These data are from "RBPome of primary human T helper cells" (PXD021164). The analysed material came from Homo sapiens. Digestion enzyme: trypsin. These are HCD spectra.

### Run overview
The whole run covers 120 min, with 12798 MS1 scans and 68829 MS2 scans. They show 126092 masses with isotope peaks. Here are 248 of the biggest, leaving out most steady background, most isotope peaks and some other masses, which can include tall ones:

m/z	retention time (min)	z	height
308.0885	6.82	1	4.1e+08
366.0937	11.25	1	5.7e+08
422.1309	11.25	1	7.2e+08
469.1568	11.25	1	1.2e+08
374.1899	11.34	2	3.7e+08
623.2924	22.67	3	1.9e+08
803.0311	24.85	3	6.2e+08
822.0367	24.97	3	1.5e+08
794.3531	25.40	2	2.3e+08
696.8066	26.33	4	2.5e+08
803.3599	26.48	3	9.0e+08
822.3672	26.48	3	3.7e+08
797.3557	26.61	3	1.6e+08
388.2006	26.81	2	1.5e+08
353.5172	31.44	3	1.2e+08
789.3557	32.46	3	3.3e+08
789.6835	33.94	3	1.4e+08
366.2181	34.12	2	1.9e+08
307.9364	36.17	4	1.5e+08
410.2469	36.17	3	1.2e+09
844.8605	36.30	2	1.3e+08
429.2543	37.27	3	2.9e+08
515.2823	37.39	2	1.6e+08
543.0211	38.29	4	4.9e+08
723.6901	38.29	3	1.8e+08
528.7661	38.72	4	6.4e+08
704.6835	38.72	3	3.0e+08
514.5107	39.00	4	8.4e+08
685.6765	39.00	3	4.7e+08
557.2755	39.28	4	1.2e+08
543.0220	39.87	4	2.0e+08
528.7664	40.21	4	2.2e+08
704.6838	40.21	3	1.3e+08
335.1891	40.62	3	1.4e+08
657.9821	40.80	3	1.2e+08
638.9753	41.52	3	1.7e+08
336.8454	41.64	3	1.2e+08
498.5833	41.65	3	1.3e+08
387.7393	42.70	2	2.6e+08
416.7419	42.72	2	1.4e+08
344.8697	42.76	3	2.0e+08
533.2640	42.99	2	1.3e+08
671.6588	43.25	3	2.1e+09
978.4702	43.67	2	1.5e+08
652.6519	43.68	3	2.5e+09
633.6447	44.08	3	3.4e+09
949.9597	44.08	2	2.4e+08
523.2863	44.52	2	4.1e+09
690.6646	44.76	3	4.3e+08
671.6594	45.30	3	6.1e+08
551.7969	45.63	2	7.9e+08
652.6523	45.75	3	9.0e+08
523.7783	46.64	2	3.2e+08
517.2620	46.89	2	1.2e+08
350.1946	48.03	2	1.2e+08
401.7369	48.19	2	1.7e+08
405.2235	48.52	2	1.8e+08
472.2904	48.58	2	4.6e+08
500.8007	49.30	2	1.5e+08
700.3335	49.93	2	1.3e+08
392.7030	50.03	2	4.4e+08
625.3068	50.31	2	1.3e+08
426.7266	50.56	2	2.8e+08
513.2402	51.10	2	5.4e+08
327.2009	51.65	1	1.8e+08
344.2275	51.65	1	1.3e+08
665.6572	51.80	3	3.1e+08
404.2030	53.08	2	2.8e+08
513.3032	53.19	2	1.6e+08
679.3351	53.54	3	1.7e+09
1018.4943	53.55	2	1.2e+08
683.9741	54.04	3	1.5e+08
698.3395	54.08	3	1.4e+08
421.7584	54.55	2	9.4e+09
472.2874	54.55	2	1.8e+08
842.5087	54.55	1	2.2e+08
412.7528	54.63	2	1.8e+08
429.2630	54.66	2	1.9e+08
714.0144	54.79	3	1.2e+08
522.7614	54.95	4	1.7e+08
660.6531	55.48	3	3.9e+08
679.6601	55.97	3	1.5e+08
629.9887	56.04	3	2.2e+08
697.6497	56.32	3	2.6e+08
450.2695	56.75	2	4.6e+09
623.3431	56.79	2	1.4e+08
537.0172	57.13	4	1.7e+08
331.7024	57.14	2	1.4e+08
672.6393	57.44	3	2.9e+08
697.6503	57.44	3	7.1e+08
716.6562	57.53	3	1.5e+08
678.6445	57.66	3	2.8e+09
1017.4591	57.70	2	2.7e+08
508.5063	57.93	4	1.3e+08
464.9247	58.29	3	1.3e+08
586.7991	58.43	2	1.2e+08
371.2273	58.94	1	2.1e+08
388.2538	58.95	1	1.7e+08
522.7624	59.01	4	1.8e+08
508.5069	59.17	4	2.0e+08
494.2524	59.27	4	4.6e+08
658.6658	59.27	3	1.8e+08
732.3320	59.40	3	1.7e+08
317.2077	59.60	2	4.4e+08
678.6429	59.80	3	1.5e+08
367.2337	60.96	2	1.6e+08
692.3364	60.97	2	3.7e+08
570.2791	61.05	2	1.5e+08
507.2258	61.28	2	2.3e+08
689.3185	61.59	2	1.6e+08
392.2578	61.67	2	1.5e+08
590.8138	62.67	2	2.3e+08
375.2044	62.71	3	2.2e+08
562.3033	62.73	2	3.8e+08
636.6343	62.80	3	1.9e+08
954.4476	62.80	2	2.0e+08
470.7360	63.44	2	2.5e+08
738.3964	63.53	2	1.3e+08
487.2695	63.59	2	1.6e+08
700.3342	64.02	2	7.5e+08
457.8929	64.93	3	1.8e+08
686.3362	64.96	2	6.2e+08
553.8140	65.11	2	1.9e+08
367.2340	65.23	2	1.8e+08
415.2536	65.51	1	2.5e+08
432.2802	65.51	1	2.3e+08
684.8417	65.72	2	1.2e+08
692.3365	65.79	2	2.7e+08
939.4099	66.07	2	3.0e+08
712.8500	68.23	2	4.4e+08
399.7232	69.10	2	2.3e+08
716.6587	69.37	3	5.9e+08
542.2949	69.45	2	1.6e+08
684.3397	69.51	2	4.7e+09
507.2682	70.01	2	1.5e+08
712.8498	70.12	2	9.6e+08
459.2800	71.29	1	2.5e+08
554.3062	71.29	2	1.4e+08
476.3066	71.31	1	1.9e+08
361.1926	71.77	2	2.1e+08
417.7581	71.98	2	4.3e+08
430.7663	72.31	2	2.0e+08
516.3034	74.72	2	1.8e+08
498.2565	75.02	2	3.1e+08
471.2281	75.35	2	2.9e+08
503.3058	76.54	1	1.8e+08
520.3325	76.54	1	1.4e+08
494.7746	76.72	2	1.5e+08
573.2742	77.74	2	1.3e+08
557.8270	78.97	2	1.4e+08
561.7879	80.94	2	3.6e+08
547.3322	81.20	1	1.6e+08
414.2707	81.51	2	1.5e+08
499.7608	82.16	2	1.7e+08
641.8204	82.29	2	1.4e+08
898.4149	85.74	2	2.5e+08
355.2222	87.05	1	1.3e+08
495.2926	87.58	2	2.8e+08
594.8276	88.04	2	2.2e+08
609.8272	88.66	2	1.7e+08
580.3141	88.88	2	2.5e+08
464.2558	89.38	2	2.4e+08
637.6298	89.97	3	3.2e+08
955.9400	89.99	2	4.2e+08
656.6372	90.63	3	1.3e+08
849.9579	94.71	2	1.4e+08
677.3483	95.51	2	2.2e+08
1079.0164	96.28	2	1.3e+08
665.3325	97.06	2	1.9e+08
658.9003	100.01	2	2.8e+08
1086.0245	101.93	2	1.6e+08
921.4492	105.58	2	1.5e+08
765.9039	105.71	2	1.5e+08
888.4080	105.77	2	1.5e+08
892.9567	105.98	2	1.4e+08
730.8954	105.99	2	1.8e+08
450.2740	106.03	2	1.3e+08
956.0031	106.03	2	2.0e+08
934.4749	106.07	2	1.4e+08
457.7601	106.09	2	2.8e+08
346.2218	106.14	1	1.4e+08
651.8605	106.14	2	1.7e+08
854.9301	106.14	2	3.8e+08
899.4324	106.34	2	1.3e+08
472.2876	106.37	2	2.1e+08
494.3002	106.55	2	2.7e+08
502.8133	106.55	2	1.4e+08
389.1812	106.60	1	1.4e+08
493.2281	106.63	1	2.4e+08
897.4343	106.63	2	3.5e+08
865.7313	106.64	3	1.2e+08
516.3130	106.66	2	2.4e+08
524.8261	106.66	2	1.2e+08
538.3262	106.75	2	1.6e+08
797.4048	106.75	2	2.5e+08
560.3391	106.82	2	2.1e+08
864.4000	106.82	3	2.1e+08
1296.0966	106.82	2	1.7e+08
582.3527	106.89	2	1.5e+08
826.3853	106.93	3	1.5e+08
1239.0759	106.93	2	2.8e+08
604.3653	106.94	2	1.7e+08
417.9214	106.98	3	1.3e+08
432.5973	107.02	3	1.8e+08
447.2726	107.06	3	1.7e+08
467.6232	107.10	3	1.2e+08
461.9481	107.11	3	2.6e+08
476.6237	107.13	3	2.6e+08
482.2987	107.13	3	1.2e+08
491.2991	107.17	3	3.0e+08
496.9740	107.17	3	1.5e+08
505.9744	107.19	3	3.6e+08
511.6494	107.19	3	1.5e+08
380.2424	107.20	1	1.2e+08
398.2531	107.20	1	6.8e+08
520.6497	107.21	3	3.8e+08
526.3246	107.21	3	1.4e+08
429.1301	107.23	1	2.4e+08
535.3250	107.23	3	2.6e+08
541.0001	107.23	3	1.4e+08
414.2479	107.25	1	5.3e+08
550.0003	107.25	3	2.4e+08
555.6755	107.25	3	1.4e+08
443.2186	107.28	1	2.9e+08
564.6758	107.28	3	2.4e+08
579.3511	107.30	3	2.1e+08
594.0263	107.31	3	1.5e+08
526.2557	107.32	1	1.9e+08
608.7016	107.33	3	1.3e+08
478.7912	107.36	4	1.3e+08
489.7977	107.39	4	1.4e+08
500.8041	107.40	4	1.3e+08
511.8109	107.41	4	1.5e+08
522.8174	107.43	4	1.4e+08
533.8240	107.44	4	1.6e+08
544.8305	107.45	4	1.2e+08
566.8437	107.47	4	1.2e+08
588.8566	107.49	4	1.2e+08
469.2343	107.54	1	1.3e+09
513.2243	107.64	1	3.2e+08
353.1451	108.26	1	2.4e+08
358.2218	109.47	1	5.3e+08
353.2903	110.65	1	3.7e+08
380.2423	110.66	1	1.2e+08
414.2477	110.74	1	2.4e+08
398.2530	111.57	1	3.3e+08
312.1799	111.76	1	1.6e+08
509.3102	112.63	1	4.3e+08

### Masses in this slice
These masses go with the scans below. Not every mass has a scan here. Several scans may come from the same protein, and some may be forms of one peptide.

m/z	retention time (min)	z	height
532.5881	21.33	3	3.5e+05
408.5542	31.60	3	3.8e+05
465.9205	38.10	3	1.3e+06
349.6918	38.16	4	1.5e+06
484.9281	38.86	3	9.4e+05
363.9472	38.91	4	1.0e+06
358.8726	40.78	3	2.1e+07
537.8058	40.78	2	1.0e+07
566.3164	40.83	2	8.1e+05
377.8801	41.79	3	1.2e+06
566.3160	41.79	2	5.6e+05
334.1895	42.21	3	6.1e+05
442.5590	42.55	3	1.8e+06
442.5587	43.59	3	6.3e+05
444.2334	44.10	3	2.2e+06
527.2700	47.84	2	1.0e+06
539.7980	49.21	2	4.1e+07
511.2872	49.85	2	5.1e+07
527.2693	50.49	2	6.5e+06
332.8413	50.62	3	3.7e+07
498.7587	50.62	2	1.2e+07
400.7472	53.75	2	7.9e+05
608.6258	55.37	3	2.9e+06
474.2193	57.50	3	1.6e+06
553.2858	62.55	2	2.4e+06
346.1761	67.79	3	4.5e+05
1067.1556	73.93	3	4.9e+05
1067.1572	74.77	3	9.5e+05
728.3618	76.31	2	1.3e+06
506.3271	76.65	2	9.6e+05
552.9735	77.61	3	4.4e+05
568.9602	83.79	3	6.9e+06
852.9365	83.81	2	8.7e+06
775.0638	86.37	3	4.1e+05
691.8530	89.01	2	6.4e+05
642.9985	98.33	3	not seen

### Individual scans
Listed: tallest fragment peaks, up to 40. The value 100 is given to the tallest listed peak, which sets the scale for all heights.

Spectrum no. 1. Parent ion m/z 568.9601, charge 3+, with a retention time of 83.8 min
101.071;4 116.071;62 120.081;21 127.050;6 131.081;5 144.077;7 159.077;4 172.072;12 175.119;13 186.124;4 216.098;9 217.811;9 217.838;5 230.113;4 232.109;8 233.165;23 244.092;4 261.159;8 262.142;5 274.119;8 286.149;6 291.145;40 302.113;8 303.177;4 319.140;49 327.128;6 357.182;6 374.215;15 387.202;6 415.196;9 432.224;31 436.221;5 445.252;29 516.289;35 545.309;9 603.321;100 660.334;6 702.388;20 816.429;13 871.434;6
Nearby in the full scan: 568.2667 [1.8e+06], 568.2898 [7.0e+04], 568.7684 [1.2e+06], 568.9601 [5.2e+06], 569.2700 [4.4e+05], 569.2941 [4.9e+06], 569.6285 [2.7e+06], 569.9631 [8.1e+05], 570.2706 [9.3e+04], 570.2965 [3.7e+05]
Assignment: [+57.0215]-NFILDQTNVSAAAQR (fairly confident, 85%)
Protein: Heterogeneous nuclear ribonucleoprotein U (HNRNPU, Q00839)
Assigned peaks:
y1: 175.119
y2: 303.177
y3: 374.215
y4: 445.252
y5: 516.289
y6: 603.321
y7: 702.388
y8: 816.429
b1: 172.072
b2: 319.140
b3: 432.224
b4: 545.309
b5: 660.334
y2-NH3: 286.149
b2-NH3: 302.113
b3-NH3: 415.196
b7-H2O: 871.434
a1: 144.077
a2: 291.145
int(SA-CO): 131.081
int(SA): 159.077
int(TN): 216.098
int(QT): 230.113
int(FI-CO): 233.165
int(DQ): 244.092
int(FI): 261.159
imm Q: 101.071
imm F: 120.081

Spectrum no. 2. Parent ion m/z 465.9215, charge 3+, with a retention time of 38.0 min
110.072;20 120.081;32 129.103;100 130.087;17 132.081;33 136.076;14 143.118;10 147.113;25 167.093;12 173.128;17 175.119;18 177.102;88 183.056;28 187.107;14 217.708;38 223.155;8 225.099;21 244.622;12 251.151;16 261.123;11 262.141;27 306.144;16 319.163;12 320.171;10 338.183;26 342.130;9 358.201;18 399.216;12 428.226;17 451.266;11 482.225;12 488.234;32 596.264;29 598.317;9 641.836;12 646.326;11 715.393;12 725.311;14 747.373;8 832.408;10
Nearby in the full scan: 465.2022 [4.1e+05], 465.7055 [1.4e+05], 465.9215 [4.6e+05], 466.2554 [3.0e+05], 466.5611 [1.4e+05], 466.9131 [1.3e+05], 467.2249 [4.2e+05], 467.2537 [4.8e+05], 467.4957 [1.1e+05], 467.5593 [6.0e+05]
Assignment: LSHLLSEKPEDK (confident, 99%)
Protein: FAST kinase domain-containing protein 4 (TBRG4, Q969Z0)
Assigned peaks:
y1: 147.113
y2: 262.141
y4: 488.234
y4²⁺: 244.622
y7: 832.408
y10²⁺: 598.317
y10³⁺: 399.216
y11²⁺: 641.836
y11³⁺: 428.226
b3: 338.183
b4: 451.266
y1-H2O: 129.103
y1-NH3: 130.087
b3-H2O: 320.171
a2: 173.128
int(PED): 342.130
imm H: 110.072

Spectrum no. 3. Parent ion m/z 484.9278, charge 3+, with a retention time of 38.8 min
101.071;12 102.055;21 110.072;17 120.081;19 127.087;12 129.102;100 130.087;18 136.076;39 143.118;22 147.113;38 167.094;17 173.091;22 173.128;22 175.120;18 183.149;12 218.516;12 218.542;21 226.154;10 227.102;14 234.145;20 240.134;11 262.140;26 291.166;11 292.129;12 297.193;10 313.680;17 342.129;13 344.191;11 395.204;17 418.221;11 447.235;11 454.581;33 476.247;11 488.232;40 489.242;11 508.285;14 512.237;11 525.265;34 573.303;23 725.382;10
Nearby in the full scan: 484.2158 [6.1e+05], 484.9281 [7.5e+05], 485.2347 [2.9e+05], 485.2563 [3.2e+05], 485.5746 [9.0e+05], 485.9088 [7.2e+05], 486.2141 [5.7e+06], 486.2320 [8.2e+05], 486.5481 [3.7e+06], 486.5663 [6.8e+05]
Assignment: [+57.0215]-LSHLLSEKPEDK (doubtful, 25%); LSH[+57.0215]LLSEKPEDK (doubtful, 15%)
The doubt is over which residue is modified.
Protein: FAST kinase domain-containing protein 4 (TBRG4, Q969Z0), if the peptide is right
Assigned peaks, assuming the first:
y1: 147.113
y2: 262.140
y4: 488.232
b3: 395.204
b4: 508.285
y1-H2O: 129.102
y1-NH3: 130.087
b2-H2O: 240.134
a1: 143.118
int(PED): 342.129
imm E: 102.055
imm H: 110.072

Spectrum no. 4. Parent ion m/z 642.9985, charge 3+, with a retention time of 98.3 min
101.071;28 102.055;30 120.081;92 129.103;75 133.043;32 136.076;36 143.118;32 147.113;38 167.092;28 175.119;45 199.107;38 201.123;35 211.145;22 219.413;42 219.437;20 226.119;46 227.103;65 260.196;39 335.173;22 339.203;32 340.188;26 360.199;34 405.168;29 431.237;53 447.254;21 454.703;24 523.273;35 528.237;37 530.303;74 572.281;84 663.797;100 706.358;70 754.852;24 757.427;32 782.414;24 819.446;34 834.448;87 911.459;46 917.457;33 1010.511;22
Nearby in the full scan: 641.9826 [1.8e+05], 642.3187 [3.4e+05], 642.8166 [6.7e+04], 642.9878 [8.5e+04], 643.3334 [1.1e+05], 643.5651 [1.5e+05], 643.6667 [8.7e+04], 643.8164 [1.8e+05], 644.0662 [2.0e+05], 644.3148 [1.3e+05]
Assignment: H[+57.0215]TYLPLEVC[+57.0215]NIVAGQR (tentative, 50%); [+57.0215]-HTYLPLEVC[+57.0215]NIVAGQR (doubtful, 20%)
The doubt is over which residue is modified.
Protein: Protein argonaute-2 (AGO2, Q9UKV8) (or a close relative), if the peptide is right
Assigned peaks, assuming the first:
y1: 175.119
y3: 360.199
y4: 431.237
y5: 530.303
y7: 757.427
y8: 917.457
b4: 572.281
b5²⁺: 335.173
b6: 782.414
b7: 911.459
b8: 1010.511
a1: 167.092
int(PLE): 340.188
imm Q: 101.071
imm E: 102.055
imm C(cam): 133.043
imm Y: 136.076

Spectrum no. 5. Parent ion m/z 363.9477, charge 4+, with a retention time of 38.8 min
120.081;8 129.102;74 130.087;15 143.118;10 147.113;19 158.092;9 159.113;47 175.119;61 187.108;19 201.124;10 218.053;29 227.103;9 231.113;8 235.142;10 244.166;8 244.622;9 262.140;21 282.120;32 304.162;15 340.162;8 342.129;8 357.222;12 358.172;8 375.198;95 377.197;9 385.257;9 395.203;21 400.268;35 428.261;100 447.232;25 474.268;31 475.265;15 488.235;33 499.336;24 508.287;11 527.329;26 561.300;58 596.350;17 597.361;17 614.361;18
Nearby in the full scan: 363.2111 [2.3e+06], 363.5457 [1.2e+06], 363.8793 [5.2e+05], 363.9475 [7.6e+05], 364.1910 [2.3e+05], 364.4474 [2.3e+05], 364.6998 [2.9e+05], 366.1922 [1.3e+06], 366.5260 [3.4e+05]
Assignment: not identified

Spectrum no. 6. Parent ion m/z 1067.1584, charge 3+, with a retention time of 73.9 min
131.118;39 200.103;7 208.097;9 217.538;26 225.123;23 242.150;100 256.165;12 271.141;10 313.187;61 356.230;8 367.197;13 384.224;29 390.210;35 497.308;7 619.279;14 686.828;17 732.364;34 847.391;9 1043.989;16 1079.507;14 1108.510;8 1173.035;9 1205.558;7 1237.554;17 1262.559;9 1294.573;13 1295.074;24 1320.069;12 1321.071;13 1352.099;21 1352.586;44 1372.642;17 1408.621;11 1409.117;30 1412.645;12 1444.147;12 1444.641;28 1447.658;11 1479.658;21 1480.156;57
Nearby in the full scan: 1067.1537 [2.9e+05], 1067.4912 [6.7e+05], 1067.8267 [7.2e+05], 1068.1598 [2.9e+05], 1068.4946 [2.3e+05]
Assignment: LQAALDDEE[+57.0215]AGGRPAM[+15.9949]EPGNGSLDLGGDSAGR (doubtful, 15%); LQAALDDE[+57.0215]EAGGRPAM[+15.9949]EPGNGSLDLGGDSAGR (doubtful, 15%); LQAALDD[+57.0215]EEAGGRPAM[+15.9949]EPGNGSLDLGGDSAGR (doubtful, 10%)
The doubt is over which residue is modified.
Protein: Heterogeneous nuclear ribonucleoprotein U (HNRNPU, Q00839), if the peptide is right
Assigned peaks, assuming the first:
y4: 390.210
y7: 619.279
y8: 732.364
y9: 847.391
y15: 1372.642
y15²⁺: 686.828
y22²⁺: 1043.989
y23²⁺: 1079.507
y26²⁺: 1294.573
y27²⁺: 1352.099
y28²⁺: 1408.621
y29²⁺: 1444.147
y30²⁺: 1479.658
b2: 242.150
b3: 313.187
b4: 384.224
b5: 497.308
y30-CH4SO²⁺: 1447.658
b2-NH3: 225.123
b4-NH3: 367.197
a4: 356.230
int(QA): 200.103
int(AAL): 256.165
int(QAA): 271.141
y26²⁺ M+1: 1295.074
y28²⁺ M+1: 1409.117
y29²⁺ M+1: 1444.641
y30²⁺ M+1: 1480.156

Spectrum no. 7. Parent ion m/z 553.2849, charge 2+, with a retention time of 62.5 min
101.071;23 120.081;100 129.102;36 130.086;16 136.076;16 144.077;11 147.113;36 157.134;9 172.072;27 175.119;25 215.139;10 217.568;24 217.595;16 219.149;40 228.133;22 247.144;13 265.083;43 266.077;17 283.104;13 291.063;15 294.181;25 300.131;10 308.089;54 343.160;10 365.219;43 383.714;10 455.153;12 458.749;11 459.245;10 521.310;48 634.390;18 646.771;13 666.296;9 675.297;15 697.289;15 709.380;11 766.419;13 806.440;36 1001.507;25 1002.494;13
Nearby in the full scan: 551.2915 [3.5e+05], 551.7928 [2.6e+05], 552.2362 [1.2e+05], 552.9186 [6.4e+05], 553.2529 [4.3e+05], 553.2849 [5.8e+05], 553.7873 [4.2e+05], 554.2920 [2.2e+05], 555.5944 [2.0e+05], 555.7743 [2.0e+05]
Assignment: NGQD[+57.0215]LGVAFK (fairly confident, 90%)
Protein: Heterogeneous nuclear ribonucleoprotein U (HNRNPU, Q00839)
Assigned peaks:
y1: 147.113
y2: 294.181
y3: 365.219
y5: 521.310
y6: 634.390
y7: 806.440
b2: 172.072
b3: 300.131
y1-H2O: 129.102
y1-NH3: 130.086
y8-H2O²⁺: 458.749
y8-NH3²⁺: 459.245
b3-NH3: 283.104
b4-NH3: 455.153
a2: 144.077
int(GVA): 228.133
int(D[+57.0215]LG): 343.160
imm Q: 101.071
imm F: 120.081

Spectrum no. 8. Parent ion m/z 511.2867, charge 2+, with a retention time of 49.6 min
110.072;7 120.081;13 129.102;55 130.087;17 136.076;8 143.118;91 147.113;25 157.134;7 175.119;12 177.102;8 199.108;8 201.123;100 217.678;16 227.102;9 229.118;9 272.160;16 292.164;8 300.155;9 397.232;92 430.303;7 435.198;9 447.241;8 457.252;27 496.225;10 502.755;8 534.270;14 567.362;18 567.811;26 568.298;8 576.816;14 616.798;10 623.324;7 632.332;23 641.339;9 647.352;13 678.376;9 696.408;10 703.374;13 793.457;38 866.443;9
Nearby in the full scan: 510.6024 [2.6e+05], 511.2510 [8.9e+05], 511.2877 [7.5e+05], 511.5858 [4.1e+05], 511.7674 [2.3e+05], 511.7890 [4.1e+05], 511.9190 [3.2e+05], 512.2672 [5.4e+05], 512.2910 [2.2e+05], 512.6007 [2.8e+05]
Assignment: DLPEHAVLK (confident, 99%)
Protein: Heterogeneous nuclear ribonucleoprotein U (HNRNPU, Q00839)
Assigned peaks:
y1: 147.113
y4: 430.303
y5: 567.362
y6: 696.408
y7: 793.457
y7²⁺: 397.232
b2: 229.118
y1-H2O: 129.102
y1-NH3: 130.087
a2: 201.123
int(PE-CO): 199.108
int(PE): 227.102
int(PEHA): 435.198
int(PEHAV): 534.270
int(PEHAVL): 647.352
imm H: 110.072

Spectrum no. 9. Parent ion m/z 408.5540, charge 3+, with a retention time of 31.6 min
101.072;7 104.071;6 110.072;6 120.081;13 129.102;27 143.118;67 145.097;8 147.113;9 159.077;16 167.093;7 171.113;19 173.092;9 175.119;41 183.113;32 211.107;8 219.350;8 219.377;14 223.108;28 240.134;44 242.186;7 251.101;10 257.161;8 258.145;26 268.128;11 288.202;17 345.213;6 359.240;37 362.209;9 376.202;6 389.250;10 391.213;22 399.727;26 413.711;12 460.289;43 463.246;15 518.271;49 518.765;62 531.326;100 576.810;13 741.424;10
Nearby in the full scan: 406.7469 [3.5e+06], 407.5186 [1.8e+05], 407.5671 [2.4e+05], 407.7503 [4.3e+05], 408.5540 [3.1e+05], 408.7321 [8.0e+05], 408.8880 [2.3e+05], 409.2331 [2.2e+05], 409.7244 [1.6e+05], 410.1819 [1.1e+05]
Assignment: AVQVH[+57.0215]QDTLR (tentative, 55%); AVQVHQD[+57.0215]TLR (doubtful, 15%)
The doubt is over which residue is modified.
Protein: Protein argonaute-2 (AGO2, Q9UKV8) (or a close relative), if the peptide is right
Assigned peaks, assuming the first:
y1: 175.119
y2: 288.202
y3: 389.250
y6²⁺: 413.711
y7²⁺: 463.246
y9²⁺: 576.810
b2: 171.113
y8-H2O²⁺: 518.271
y8-NH3²⁺: 518.765
a2: 143.118
imm Q: 101.072
imm H: 110.072

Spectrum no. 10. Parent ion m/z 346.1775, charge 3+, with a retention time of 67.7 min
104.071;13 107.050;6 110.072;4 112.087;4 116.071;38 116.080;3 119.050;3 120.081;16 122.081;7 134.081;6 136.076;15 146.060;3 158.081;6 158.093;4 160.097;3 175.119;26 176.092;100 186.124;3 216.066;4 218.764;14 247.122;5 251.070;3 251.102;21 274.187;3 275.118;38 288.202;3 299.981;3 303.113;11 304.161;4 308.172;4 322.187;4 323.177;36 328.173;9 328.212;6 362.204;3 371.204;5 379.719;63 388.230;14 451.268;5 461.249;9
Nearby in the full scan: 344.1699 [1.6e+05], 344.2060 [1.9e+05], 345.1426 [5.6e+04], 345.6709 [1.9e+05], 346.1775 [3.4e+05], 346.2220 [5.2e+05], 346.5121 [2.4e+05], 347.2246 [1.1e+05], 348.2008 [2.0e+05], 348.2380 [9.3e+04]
Assignment: DYLH[+57.0215]YIR (fairly confident, 90%)
Protein: Small ribosomal subunit protein uS17 (RPS11, P62280)
Assigned peaks:
y1: 175.119
y2: 288.202
y3: 451.268
y4²⁺: 323.177
y5²⁺: 379.719
y6²⁺: 461.249
y1-NH3: 158.093
y5-NH3²⁺: 371.204
a2: 251.102
imm H: 110.072
imm R-NH3: 112.087
imm Y: 136.076

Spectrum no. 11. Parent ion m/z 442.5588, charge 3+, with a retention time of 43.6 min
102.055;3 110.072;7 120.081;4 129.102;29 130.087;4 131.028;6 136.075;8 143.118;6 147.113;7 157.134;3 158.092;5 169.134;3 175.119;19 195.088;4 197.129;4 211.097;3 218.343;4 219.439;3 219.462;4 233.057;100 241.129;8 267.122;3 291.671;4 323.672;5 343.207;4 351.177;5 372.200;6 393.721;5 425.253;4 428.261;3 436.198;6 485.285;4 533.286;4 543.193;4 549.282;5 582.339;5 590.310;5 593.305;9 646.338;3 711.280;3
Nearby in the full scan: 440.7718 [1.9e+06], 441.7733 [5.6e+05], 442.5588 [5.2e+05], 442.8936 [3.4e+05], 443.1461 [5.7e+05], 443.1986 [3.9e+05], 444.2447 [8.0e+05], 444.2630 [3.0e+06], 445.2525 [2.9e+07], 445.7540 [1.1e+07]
Assignment: [+57.0215]-VGHLSEPLM[+15.9949]NR (tentative, 45%); VGH[+57.0215]LSEPLM[+15.9949]NR (doubtful, 30%)
The doubt is over which residue is modified.
Protein: FAST kinase domain-containing protein 4 (TBRG4, Q969Z0), if the peptide is right
Assigned peaks, assuming the first:
y1: 175.119
y3: 436.198
y4: 549.282
y5: 646.338
y5²⁺: 323.672
b3: 351.177
y1-NH3: 158.092
y3-CH4SO: 372.200
y4-CH4SO: 485.285
y5-CH4SO: 582.339
y5-CH4SO²⁺: 291.671
b5-H2O: 533.286
a1: 129.102
imm E: 102.055
imm H: 110.072

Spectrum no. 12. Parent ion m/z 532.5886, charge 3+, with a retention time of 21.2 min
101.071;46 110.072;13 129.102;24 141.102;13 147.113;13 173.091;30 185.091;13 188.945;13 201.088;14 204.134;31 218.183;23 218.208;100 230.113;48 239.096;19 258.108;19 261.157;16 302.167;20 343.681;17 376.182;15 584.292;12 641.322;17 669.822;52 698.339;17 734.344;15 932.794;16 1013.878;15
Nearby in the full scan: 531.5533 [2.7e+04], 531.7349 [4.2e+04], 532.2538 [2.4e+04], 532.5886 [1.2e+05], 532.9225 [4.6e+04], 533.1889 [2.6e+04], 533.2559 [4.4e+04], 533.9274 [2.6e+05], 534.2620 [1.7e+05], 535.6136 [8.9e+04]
Assignment: unidentified

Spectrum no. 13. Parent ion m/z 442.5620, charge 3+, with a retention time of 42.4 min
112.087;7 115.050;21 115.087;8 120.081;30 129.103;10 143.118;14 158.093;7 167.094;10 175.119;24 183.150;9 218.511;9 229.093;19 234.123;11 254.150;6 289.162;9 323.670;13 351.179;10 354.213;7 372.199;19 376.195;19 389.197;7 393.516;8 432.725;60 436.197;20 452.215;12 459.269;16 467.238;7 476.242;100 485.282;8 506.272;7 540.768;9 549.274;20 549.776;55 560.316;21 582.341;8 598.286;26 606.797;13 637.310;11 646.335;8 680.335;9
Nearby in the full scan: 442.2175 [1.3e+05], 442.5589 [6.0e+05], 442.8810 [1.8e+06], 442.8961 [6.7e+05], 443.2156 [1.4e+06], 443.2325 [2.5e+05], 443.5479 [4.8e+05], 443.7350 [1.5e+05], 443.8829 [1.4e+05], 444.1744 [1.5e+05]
Assignment: VGH[+57.0215]LSEPLM[+15.9949]NR (doubtful, 25%); [+57.0215]-VGHLSEPLM[+15.9949]NR (doubtful, 15%)
The doubt is over which residue is modified.
Protein: FAST kinase domain-containing protein 4 (TBRG4, Q969Z0), if the peptide is right
Assigned peaks, assuming the first:
y1: 175.119
y2: 289.162
y3: 436.197
y4: 549.274
y5: 646.335
y5²⁺: 323.670
b3: 351.179
b6: 680.335
b7²⁺: 389.197
y1-NH3: 158.093
y3-CH4SO: 372.199
y4-CH4SO: 485.282
a2: 129.103
imm R-NH3: 112.087

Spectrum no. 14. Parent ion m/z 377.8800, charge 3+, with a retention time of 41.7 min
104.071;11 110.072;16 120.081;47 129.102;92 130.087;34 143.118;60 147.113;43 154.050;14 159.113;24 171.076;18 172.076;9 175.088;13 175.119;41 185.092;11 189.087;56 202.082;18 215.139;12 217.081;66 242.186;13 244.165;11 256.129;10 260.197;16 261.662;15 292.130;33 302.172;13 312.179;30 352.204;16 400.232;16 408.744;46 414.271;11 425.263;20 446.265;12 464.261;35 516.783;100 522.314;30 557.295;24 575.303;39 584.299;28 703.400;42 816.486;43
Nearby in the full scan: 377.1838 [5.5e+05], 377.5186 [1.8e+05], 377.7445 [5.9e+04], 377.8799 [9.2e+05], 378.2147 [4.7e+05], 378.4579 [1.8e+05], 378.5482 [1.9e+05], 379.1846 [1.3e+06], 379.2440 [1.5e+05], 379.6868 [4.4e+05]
Assignment: VSELKEE[+57.0215]LK (leaning, 65%); VSELKE[+57.0215]ELK (doubtful, 10%)
The doubt is over which residue is modified.
Protein: Heterogeneous nuclear ribonucleoprotein U (HNRNPU, Q00839), if the peptide is right
Assigned peaks, assuming the first:
y1: 147.113
y2: 260.197
y3: 446.265
y4: 575.303
y5: 703.400
y5²⁺: 352.204
y6: 816.486
y6²⁺: 408.744
y8²⁺: 516.783
y1-H2O: 129.102
y1-NH3: 130.087
y2-H2O: 242.186
y4-H2O: 557.295
y6-NH3²⁺: 400.232
y7-H2O²⁺: 464.261
a2: 159.113
int(SE-CO): 189.087
int(SE): 217.081

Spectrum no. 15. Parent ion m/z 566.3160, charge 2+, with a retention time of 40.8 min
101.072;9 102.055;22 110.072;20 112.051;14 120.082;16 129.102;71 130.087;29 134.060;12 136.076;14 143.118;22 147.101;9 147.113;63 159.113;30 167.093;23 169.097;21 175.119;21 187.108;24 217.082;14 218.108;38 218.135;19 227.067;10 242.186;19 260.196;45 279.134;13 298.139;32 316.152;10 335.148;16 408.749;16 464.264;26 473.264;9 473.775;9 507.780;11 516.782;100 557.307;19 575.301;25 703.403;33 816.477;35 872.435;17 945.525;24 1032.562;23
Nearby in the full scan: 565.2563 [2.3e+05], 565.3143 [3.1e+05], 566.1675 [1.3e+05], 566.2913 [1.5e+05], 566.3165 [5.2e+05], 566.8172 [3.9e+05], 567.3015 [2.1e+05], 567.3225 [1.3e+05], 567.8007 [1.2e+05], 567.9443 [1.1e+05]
Assignment: VSELKE[+57.0215]ELK (doubtful, 35%); VSELKEE[+57.0215]LK (doubtful, 35%)
The doubt is over which residue is modified.
Protein: Heterogeneous nuclear ribonucleoprotein U (HNRNPU, Q00839), if the peptide is right
Assigned peaks, assuming the first:
y1: 147.113
y2: 260.196
y4: 575.301
y5: 703.403
y6: 816.477
y6²⁺: 408.749
y7: 945.525
y7²⁺: 473.264
y8: 1032.562
y8²⁺: 516.782
b2: 187.108
b3: 316.152
b7: 872.435
y1-H2O: 129.102
y1-NH3: 130.087
y2-H2O: 242.186
y7-H2O²⁺: 464.264
y8-H2O²⁺: 507.780
b2-H2O: 169.097
b3-H2O: 298.139
a2: 159.113
parent-H2O²⁺: 557.307
int(SE): 217.082
imm E: 102.055

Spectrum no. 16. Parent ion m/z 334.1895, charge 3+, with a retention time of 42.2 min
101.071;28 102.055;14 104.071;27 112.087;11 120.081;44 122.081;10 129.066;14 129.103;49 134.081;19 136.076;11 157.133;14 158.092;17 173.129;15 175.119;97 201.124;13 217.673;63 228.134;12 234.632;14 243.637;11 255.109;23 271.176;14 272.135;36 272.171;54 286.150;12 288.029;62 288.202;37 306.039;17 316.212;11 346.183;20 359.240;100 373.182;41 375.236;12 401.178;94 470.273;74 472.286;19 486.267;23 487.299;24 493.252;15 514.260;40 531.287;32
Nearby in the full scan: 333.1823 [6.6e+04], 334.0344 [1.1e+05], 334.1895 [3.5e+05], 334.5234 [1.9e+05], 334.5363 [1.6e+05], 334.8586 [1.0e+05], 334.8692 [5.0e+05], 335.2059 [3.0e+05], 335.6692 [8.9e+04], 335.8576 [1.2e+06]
Assignment: DRELQALR (confident, 99%)
Protein: Kinesin-like protein KIF1C (KIF1C, O43896)
Assigned peaks:
y1: 175.119
y2: 288.202
y3: 359.240
y4: 487.299
b2: 272.135
b3: 401.178
b4: 514.260
y1-NH3: 158.092
y2-NH3: 271.176
y4-NH3: 470.273
b2-NH3: 255.109
a3: 373.182
a4: 486.267
int(RE): 286.150
imm Q: 101.071
imm E: 102.055
imm R-NH3: 112.087

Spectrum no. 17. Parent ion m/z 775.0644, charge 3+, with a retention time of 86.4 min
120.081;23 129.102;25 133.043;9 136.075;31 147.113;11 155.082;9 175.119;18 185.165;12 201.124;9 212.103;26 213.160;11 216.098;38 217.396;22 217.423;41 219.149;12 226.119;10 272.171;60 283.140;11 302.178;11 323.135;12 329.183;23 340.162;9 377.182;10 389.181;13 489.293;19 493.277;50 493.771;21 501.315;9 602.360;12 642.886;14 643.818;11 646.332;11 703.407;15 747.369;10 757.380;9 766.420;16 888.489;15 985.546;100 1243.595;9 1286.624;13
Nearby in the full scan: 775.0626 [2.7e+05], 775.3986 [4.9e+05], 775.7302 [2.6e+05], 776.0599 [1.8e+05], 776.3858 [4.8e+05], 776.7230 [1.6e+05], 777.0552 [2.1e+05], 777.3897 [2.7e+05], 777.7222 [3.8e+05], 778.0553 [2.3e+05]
Assignment: NGPALGGLSC[+57.0215]SPNLPGQTTVQVR (fairly confident, 90%)
Protein: RNA-binding E3 ubiquitin-protein ligase MEX3C (MEX3C, Q5U5Q3)
Assigned peaks:
y1: 175.119
y4: 501.315
y5: 602.360
y6: 703.407
y8: 888.489
y9: 985.546
y9²⁺: 493.277
b4: 340.162
b4-NH3: 323.135
int(GPA): 226.119
int(PGQ): 283.140
int(TVQ): 329.183
imm C(cam): 133.043

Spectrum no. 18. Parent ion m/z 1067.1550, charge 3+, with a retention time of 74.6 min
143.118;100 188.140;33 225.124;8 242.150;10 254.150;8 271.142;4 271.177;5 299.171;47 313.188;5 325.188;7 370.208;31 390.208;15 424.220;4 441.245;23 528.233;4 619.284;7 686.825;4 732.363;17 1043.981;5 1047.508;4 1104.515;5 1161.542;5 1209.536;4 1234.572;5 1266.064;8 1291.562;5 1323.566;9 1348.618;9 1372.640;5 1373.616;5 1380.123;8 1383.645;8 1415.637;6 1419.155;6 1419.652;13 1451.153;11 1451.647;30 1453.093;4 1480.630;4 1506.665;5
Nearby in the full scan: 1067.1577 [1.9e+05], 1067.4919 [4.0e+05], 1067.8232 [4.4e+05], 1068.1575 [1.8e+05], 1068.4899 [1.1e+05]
Assignment: [+57.0215]-LQAALDDEEAGGRPAM[+15.9949]EPGNGSLDLGGDSAGR (doubtful, 35%)
Protein: Heterogeneous nuclear ribonucleoprotein U (HNRNPU, Q00839), if the peptide is right
Assigned peaks:
y4: 390.208
y7: 619.284
y8: 732.363
y11: 1047.508
y12: 1104.515
y15: 1372.640
y15²⁺: 686.825
y22²⁺: 1043.981
y26²⁺: 1266.064
y27²⁺: 1323.566
y28²⁺: 1380.123
y29²⁺: 1415.637
y30²⁺: 1451.153
b2: 299.171
b3: 370.208
b4: 441.245
b13: 1383.645
b24²⁺: 1234.572
y27-CH4SO²⁺: 1291.562
y30-CH4SO²⁺: 1419.155
y31-NH3²⁺: 1506.665
b4-NH3: 424.220
b12-H2O: 1209.536
a1: 143.118
a2: 271.177
int(QAA): 271.142
y30-CH4SO²⁺ M+1: 1419.652
y30²⁺ M+1: 1451.647

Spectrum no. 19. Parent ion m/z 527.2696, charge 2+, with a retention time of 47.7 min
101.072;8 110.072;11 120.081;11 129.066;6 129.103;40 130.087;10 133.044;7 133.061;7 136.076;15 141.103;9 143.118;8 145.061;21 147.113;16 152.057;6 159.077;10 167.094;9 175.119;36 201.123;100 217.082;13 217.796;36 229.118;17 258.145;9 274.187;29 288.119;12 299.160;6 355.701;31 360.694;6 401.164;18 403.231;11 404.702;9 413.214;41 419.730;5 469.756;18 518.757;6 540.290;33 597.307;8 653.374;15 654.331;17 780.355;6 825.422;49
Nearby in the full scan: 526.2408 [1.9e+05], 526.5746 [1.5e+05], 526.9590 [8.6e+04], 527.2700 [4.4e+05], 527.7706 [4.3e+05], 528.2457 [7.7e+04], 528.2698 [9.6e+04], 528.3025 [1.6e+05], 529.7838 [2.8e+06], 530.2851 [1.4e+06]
Assignment: DID[+57.0215]IHEVR (leaning, 70%); DIDIH[+57.0215]EVR (doubtful, 5%)
The doubt is over which residue is modified.
Protein: Heterogeneous nuclear ribonucleoprotein U (HNRNPU, Q00839), if the peptide is right
Assigned peaks, assuming the first:
y1: 175.119
y2: 274.187
y3: 403.231
y4: 540.290
y5: 653.374
y6: 825.422
y6²⁺: 413.214
y7²⁺: 469.756
b2: 229.118
b3: 401.164
b6: 780.355
y6-NH3²⁺: 404.702
a2: 201.123
parent-NH3²⁺: 518.757
imm H: 110.072

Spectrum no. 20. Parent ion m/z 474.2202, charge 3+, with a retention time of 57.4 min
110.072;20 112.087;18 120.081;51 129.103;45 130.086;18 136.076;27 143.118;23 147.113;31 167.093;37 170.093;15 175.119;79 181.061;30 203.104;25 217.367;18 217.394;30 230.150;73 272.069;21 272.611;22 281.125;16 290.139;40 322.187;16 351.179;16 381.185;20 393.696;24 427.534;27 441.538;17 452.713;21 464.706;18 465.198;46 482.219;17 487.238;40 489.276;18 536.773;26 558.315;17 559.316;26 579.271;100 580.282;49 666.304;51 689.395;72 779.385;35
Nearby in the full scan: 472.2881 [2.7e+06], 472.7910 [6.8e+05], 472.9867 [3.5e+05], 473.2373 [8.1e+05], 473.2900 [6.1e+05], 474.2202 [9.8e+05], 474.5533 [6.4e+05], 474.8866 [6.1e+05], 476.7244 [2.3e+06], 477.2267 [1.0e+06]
Assignment: NM[+15.9949]SVH[+57.0215]LSPC[+57.0215]FR (fairly confident, 90%)
Protein: Small ribosomal subunit protein uS17 (RPS11, P62280)
Assigned peaks:
y1: 175.119
y2: 322.187
y3: 482.219
y4: 579.271
y4²⁺: 290.139
y5: 666.304
y6: 779.385
y7²⁺: 487.238
y8²⁺: 536.773
y9²⁺: 580.282
int(SVH[+57.0215]): 381.185
imm H: 110.072
imm R-NH3: 112.087
imm F: 120.081

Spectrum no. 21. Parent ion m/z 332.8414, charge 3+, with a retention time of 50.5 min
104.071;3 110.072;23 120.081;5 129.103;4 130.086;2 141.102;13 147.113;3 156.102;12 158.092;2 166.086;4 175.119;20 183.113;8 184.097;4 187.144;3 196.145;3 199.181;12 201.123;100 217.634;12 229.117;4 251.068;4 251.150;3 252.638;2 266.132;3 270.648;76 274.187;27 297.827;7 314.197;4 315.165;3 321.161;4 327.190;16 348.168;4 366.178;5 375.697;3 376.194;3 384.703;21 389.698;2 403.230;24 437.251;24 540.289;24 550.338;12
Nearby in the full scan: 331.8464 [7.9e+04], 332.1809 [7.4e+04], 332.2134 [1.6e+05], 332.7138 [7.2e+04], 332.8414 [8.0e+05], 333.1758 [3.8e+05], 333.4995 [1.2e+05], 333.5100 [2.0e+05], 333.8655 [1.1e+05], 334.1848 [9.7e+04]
Assignment: DIDIHEVR (confident, 99%)
Protein: Heterogeneous nuclear ribonucleoprotein U (HNRNPU, Q00839)
Assigned peaks:
y1: 175.119
y2: 274.187
y3: 403.230
y4: 540.289
y4²⁺: 270.648
y5²⁺: 327.190
y6²⁺: 384.703
b2: 229.117
y1-NH3: 158.092
y6-H2O²⁺: 375.697
y6-NH3²⁺: 376.194
a2: 201.123
int(IH): 251.150
int(DIH): 366.178
imm H: 110.072

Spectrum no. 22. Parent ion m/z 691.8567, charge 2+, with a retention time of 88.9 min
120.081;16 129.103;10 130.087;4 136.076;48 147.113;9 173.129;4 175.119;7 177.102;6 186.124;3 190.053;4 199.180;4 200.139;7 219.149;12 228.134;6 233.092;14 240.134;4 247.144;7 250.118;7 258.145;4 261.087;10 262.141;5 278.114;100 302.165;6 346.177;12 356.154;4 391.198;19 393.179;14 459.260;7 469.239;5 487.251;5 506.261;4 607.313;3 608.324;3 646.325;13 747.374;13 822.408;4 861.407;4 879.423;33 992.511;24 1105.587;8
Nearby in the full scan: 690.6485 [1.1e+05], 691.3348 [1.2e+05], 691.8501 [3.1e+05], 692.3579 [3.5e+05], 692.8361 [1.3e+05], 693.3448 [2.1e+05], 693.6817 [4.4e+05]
Assignment: YNILGTNTIMDK (fairly confident, 90%)
Protein: Heterogeneous nuclear ribonucleoprotein U (HNRNPU, Q00839)
Assigned peaks:
y1: 147.113
y2: 262.141
y3: 393.179
y4: 506.261
y5: 607.313
y7: 822.408
y8: 879.423
y9: 992.511
y10: 1105.587
b2: 278.114
b3: 391.198
y1-H2O: 129.103
y1-NH3: 130.087
y8-H2O: 861.407
b2-NH3: 261.087
b4-NH3: 487.251
a2: 250.118
int(NI-CO): 200.139
int(NI): 228.134
imm Y: 136.076

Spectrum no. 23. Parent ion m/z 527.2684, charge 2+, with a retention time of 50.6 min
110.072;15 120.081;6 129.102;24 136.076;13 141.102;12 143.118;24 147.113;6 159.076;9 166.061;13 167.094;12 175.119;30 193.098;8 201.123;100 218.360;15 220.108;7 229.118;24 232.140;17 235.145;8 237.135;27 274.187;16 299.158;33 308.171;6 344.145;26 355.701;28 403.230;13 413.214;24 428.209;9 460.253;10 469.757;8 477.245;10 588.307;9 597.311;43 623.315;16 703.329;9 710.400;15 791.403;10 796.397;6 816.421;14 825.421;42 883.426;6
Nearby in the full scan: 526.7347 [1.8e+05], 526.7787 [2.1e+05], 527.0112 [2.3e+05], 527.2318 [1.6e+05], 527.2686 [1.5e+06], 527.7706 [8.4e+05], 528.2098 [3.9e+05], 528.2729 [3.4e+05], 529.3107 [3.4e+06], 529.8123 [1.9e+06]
Against scan 21, the neutral mass is about 57.02 Da heavier. Recurring here: that scan's b2, y1, y2 and y3. Shifted by that mass, divided by the ion's charge: that scan's y4 to 597.311, y4²⁺ to 299.158, y5²⁺ to 355.701, y6²⁺ to 413.214.
Assignment: DIDIH[+57.0215]EVR (tentative, 55%); DIDIHE[+57.0215]VR (doubtful, 15%)
The doubt is over which residue is modified.
Protein: Heterogeneous nuclear ribonucleoprotein U (HNRNPU, Q00839), if the peptide is right
Assigned peaks, assuming the first:
y1: 175.119
y2: 274.187
y3: 403.230
y4: 597.311
y4²⁺: 299.158
y5: 710.400
y5²⁺: 355.701
y6: 825.421
y6²⁺: 413.214
y7²⁺: 469.757
b2: 229.118
b3: 344.145
a2: 201.123
int(IH[+57.0215]): 308.171
imm H: 110.072

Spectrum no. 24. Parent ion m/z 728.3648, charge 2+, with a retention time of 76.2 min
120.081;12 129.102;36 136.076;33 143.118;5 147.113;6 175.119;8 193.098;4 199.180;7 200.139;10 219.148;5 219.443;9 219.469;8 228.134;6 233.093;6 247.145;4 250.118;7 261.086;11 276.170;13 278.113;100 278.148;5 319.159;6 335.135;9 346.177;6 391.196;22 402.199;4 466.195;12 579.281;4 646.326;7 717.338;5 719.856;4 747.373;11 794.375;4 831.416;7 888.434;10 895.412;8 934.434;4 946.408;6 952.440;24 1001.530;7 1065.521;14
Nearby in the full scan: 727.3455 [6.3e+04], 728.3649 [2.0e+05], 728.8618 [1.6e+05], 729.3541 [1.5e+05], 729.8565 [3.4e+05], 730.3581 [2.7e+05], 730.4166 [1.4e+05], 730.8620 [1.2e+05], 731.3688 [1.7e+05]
Assignment: YNILGTNTIM[+15.9949]D[+57.0215]K (tentative, 40%)
Protein: Heterogeneous nuclear ribonucleoprotein U (HNRNPU, Q00839), if the peptide is right
Assigned peaks:
y1: 147.113
y2: 319.159
y3: 466.195
y4: 579.281
y6: 794.375
y7: 895.412
y8: 952.440
y9: 1065.521
b2: 278.113
b3: 391.196
y1-H2O: 129.102
y3-CH4SO: 402.199
y7-CH4SO: 831.416
y8-CH4SO: 888.434
y8-H2O: 934.434
y9-CH4SO: 1001.530
b2-NH3: 261.086
a2: 250.118
parent-NH3²⁺: 719.856
int(NI-CO): 200.139
int(NI): 228.134
imm Y: 136.076

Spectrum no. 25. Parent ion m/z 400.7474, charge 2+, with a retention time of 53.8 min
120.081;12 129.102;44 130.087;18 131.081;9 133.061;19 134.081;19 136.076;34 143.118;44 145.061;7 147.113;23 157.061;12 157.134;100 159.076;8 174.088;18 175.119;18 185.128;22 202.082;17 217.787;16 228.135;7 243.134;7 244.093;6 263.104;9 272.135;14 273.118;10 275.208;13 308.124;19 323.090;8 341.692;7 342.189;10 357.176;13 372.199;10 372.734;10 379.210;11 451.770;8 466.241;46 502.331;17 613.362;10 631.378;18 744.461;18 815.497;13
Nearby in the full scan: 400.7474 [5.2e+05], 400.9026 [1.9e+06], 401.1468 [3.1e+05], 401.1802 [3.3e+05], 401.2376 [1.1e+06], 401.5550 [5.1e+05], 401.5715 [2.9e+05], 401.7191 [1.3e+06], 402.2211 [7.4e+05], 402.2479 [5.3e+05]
Assignment: QVAEILK (doubtful, 30%); LNAELLK (doubtful, 20%); ENLALLK (doubtful, 15%); QLEGILK (doubtful, 15%)
Another sequence also explains some of the peaks.
Protein: Voltage-gated delayed rectifier potassium channel KCNH5 (KCNH5, Q8NCM2), if the peptide is right
Assigned peaks, assuming the first:
y1: 147.113
y4: 502.331
b2: 228.135
y1-H2O: 129.102
y1-NH3: 130.087

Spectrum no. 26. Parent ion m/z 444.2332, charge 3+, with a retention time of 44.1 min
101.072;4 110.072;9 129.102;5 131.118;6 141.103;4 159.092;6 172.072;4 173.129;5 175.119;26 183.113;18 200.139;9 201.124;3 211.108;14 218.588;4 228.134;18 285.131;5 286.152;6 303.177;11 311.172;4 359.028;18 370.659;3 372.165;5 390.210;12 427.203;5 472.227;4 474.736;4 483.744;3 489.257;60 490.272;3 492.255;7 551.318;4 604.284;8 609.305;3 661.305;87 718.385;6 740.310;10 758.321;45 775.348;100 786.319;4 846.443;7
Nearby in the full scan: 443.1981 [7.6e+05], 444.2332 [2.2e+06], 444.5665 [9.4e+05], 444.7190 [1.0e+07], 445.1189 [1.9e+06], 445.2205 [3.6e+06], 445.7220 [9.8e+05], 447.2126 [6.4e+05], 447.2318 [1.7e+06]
Assignment: LSFHQTQVSQR (confident, 99%)
Protein: FAST kinase domain-containing protein 4 (TBRG4, Q969Z0)
Assigned peaks:
y1: 175.119
y2: 303.177
y3: 390.210
y6: 718.385
y7: 846.443
y8²⁺: 492.255
y10²⁺: 609.305
b2: 201.124
y2-NH3: 286.152
y8-NH3²⁺: 483.744
b2-H2O: 183.113
a2: 173.129
int(SFH): 372.165
imm Q: 101.072
imm H: 110.072
Likely interfering peptide: INGDWQR [z=2] - b2 228.134, y3 489.257, y4 604.284, y5 661.305, y6 775.348

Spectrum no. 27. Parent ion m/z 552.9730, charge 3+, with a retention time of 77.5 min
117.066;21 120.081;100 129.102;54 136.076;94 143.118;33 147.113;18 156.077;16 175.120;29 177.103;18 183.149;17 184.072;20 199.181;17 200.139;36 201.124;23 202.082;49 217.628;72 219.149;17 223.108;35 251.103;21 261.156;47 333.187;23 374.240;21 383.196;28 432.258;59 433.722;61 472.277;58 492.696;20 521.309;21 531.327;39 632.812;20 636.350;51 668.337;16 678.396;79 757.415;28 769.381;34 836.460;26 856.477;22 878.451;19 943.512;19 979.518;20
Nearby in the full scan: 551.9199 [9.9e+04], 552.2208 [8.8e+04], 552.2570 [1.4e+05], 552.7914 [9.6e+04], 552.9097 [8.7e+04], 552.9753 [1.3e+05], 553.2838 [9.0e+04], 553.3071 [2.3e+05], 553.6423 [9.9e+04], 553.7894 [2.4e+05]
Assignment: TPVRGEEPIFVVTGR (confident, 99%)
Protein: RNA-binding E3 ubiquitin-protein ligase MEX3C (MEX3C, Q5U5Q3)
Assigned peaks:
y1: 175.120
y3: 333.187
y4: 432.258
y5: 531.327
y6: 678.396
b7: 769.381
b8²⁺: 433.722
b9: 979.518
int(PVRGEE): 668.337
imm F: 120.081

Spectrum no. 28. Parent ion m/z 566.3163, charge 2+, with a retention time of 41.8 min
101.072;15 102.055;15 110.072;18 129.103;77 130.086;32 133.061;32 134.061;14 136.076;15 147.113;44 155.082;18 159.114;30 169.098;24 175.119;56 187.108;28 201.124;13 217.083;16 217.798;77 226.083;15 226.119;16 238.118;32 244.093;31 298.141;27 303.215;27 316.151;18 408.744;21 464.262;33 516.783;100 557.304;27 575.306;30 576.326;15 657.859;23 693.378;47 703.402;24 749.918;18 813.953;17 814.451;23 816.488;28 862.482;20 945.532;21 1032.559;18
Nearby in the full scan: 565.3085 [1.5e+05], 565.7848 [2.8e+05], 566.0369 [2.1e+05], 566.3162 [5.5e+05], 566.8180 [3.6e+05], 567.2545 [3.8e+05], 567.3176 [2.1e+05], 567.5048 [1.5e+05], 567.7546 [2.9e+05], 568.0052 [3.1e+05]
Assignment: VSELKEE[+57.0215]LK (doubtful, 35%); VSELKE[+57.0215]ELK (doubtful, 35%)
The doubt is over which residue is modified.
Protein: Heterogeneous nuclear ribonucleoprotein U (HNRNPU, Q00839), if the peptide is right
Assigned peaks, assuming the first:
y1: 147.113
y4: 575.306
y5: 703.402
y6: 816.488
y6²⁺: 408.744
y7: 945.532
y8: 1032.559
y8²⁺: 516.783
b2: 187.108
b3: 316.151
y1-H2O: 129.103
y1-NH3: 130.086
y7-H2O²⁺: 464.262
b2-H2O: 169.098
b3-H2O: 298.141
a2: 159.114
parent-H2O²⁺: 557.304
int(SE): 217.083
imm E: 102.055

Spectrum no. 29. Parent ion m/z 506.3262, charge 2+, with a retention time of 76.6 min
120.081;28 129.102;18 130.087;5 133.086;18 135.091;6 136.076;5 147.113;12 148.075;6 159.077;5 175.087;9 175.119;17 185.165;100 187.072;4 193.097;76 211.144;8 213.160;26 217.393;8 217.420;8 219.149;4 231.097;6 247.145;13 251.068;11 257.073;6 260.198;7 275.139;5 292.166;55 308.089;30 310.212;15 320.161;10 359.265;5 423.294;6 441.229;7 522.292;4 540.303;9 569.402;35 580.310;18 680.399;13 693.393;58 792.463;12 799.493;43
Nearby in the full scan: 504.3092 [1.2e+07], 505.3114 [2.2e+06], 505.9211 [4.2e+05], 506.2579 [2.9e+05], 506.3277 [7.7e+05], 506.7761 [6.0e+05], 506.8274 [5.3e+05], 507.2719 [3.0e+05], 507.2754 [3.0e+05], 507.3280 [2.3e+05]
Assignment: LVTEPLVLK (confident, 99%)
Protein: Kinesin-like protein KIF1C (KIF1C, O43896)
Assigned peaks:
y1: 147.113
y2: 260.198
y3: 359.265
y5: 569.402
y7: 799.493
b2: 213.160
b5: 540.303
y1-H2O: 129.102
y1-NH3: 130.087
b5-H2O: 522.292
a2: 185.165
int(PLV): 310.212
int(PLVL): 423.294

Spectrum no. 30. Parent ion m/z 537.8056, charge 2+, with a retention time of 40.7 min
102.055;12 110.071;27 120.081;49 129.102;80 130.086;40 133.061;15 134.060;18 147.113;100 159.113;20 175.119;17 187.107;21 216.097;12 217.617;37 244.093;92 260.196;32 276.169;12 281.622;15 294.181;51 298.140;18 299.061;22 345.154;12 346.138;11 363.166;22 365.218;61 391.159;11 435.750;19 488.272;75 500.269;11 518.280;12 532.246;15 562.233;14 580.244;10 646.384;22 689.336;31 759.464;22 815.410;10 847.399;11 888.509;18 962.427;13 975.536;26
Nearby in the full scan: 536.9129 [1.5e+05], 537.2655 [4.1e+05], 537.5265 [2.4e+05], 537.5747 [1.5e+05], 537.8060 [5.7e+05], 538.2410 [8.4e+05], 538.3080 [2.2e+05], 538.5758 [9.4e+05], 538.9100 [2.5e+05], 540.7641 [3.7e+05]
Assignment: VSELKEELK (confident, 99%)
Protein: Heterogeneous nuclear ribonucleoprotein U (HNRNPU, Q00839)
Assigned peaks:
y1: 147.113
y2: 260.196
y4: 518.280
y5: 646.384
y6: 759.464
y7: 888.509
y8: 975.536
y8²⁺: 488.272
b2: 187.107
b7: 815.410
y1-H2O: 129.102
y1-NH3: 130.086
y4-H2O: 500.269
y7-H2O²⁺: 435.750
b3-H2O: 298.140
a2: 159.113
imm E: 102.055

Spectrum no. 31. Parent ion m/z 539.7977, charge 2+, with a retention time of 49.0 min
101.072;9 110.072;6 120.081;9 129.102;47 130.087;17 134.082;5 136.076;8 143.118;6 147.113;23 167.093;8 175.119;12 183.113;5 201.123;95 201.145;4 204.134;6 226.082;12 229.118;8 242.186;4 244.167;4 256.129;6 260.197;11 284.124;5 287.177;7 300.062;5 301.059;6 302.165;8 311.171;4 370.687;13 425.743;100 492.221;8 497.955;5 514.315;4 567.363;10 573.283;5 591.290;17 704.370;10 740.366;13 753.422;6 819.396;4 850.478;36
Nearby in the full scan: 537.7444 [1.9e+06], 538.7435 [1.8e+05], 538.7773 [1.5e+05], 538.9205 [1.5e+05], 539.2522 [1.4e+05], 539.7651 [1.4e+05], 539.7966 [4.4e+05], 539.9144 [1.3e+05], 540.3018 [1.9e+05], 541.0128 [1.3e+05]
Against scan 8, this peptide measures about 57.02 Da heavier. Recurring here: scan 8's b2, y1 and y5. Shifted by that mass, divided by the ion's charge: scan 8's y6 to 753.422, y7 to 850.478, y7²⁺ to 425.743.
Assignment: DLPE[+57.0215]HAVLK (leaning, 70%); DLPEH[+57.0215]AVLK (doubtful, 5%)
The doubt is over which residue is modified.
Protein: Heterogeneous nuclear ribonucleoprotein U (HNRNPU, Q00839), if the peptide is right
Assigned peaks, assuming the first:
y1: 147.113
y2: 260.197
y5: 567.363
y6: 753.422
y7: 850.478
y7²⁺: 425.743
b2: 229.118
b7: 819.396
y1-H2O: 129.102
y1-NH3: 130.087
y2-H2O: 242.186
a2: 201.123
int(PE[+57.0215]-CO): 256.129
int(PE[+57.0215]): 284.124
int(PE[+57.0215]HA): 492.221
int(PE[+57.0215]HAV): 591.290
int(PE[+57.0215]HAVL): 704.370
imm H: 110.072

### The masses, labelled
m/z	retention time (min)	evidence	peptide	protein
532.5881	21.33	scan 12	not assigned	-
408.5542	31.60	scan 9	AVQVH[+57.0215]QDTLR (uncertain)	AGO2 (or a close relative), if the peptide is right
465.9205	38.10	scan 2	LSHLLSEKPEDK	TBRG4
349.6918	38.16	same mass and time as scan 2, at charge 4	LSHLLSEKPEDK	TBRG4
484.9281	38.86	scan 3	[+57.0215]-LSHLLSEKPEDK (only a guess)	TBRG4, if the peptide is right
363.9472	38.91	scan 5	not assigned	-
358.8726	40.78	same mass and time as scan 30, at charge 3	VSELKEELK	HNRNPU
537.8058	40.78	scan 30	VSELKEELK	HNRNPU
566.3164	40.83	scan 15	VSELKE[+57.0215]ELK (only a guess)	HNRNPU, if the peptide is right
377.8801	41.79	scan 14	VSELKEE[+57.0215]LK (uncertain)	HNRNPU, if the peptide is right
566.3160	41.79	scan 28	VSELKEE[+57.0215]LK (only a guess)	HNRNPU, if the peptide is right
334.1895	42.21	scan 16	DRELQALR	KIF1C
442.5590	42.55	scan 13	VGH[+57.0215]LSEPLM[+15.9949]NR (only a guess)	TBRG4, if the peptide is right
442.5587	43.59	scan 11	[+57.0215]-VGHLSEPLM[+15.9949]NR (only a guess)	TBRG4, if the peptide is right
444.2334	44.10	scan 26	LSFHQTQVSQR	TBRG4
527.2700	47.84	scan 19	DID[+57.0215]IHEVR (uncertain)	HNRNPU, if the peptide is right
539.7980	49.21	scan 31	DLPE[+57.0215]HAVLK (uncertain)	HNRNPU, if the peptide is right
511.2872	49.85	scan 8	DLPEHAVLK	HNRNPU
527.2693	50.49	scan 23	DIDIH[+57.0215]EVR (uncertain)	HNRNPU, if the peptide is right
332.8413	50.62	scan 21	DIDIHEVR	HNRNPU
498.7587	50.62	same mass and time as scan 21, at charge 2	DIDIHEVR	HNRNPU
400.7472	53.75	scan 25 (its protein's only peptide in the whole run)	QVAEILK (only a guess)	KCNH5, if the peptide is right (rests on one peptide)
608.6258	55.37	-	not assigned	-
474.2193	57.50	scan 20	NM[+15.9949]SVH[+57.0215]LSPC[+57.0215]FR	RPS11
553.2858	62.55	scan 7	NGQD[+57.0215]LGVAFK	HNRNPU
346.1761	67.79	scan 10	DYLH[+57.0215]YIR	RPS11
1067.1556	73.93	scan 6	LQAALDDEE[+57.0215]AGGRPAM[+15.9949]EPGNGSLDLGGDSAGR (only a guess)	HNRNPU, if the peptide is right
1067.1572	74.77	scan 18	[+57.0215]-LQAALDDEEAGGRPAM[+15.9949]EPGNGSLDLGGDSAGR (only a guess)	HNRNPU, if the peptide is right
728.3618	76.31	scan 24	YNILGTNTIM[+15.9949]D[+57.0215]K (only a guess)	HNRNPU, if the peptide is right
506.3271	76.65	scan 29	LVTEPLVLK	KIF1C
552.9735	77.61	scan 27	TPVRGEEPIFVVTGR	MEX3C
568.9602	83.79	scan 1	[+57.0215]-NFILDQTNVSAAAQR	HNRNPU
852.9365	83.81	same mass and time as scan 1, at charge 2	[+57.0215]-NFILDQTNVSAAAQR	HNRNPU
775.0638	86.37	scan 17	NGPALGGLSC[+57.0215]SPNLPGQTTVQVR	MEX3C
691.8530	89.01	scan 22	YNILGTNTIMDK	HNRNPU
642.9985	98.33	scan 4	H[+57.0215]TYLPLEVC[+57.0215]NIVAGQR (uncertain)	AGO2 (or a close relative), if the peptide is right

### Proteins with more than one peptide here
- Scans 1, 7, 8, 21, 22 and 30: 6 peptides of Heterogeneous nuclear ribonucleoprotein U (HNRNPU, Q00839). These scans cover residues 13-21, 353-360, 424-433, 525-536, 576-590 and 627-635 of its 825 residues. Scans 6, 14, 15, 18, 19, 23, 24, 28 and 31 may belong here too.
- Scans 2 and 26: 2 peptides of FAST kinase domain-containing protein 4 (TBRG4, Q969Z0). These scans cover residues 107-118 and 305-315 of its 631 residues. Scans 3, 11 and 13 may belong here too.
- Scans 10 and 20: 2 peptides of Small ribosomal subunit protein uS17 (RPS11, P62280). These scans cover residues 91-97 and 108-118 of its 158 residues.
- Scans 16 and 29: 2 peptides of Kinesin-like protein KIF1C (KIF1C, O43896). These scans cover residues 574-582 and 855-862 of its 1103 residues.
- Scans 17 and 27: 2 peptides of RNA-binding E3 ubiquitin-protein ligase MEX3C (MEX3C, Q5U5Q3). These scans cover residues 268-282 and 310-332 of its 659 residues.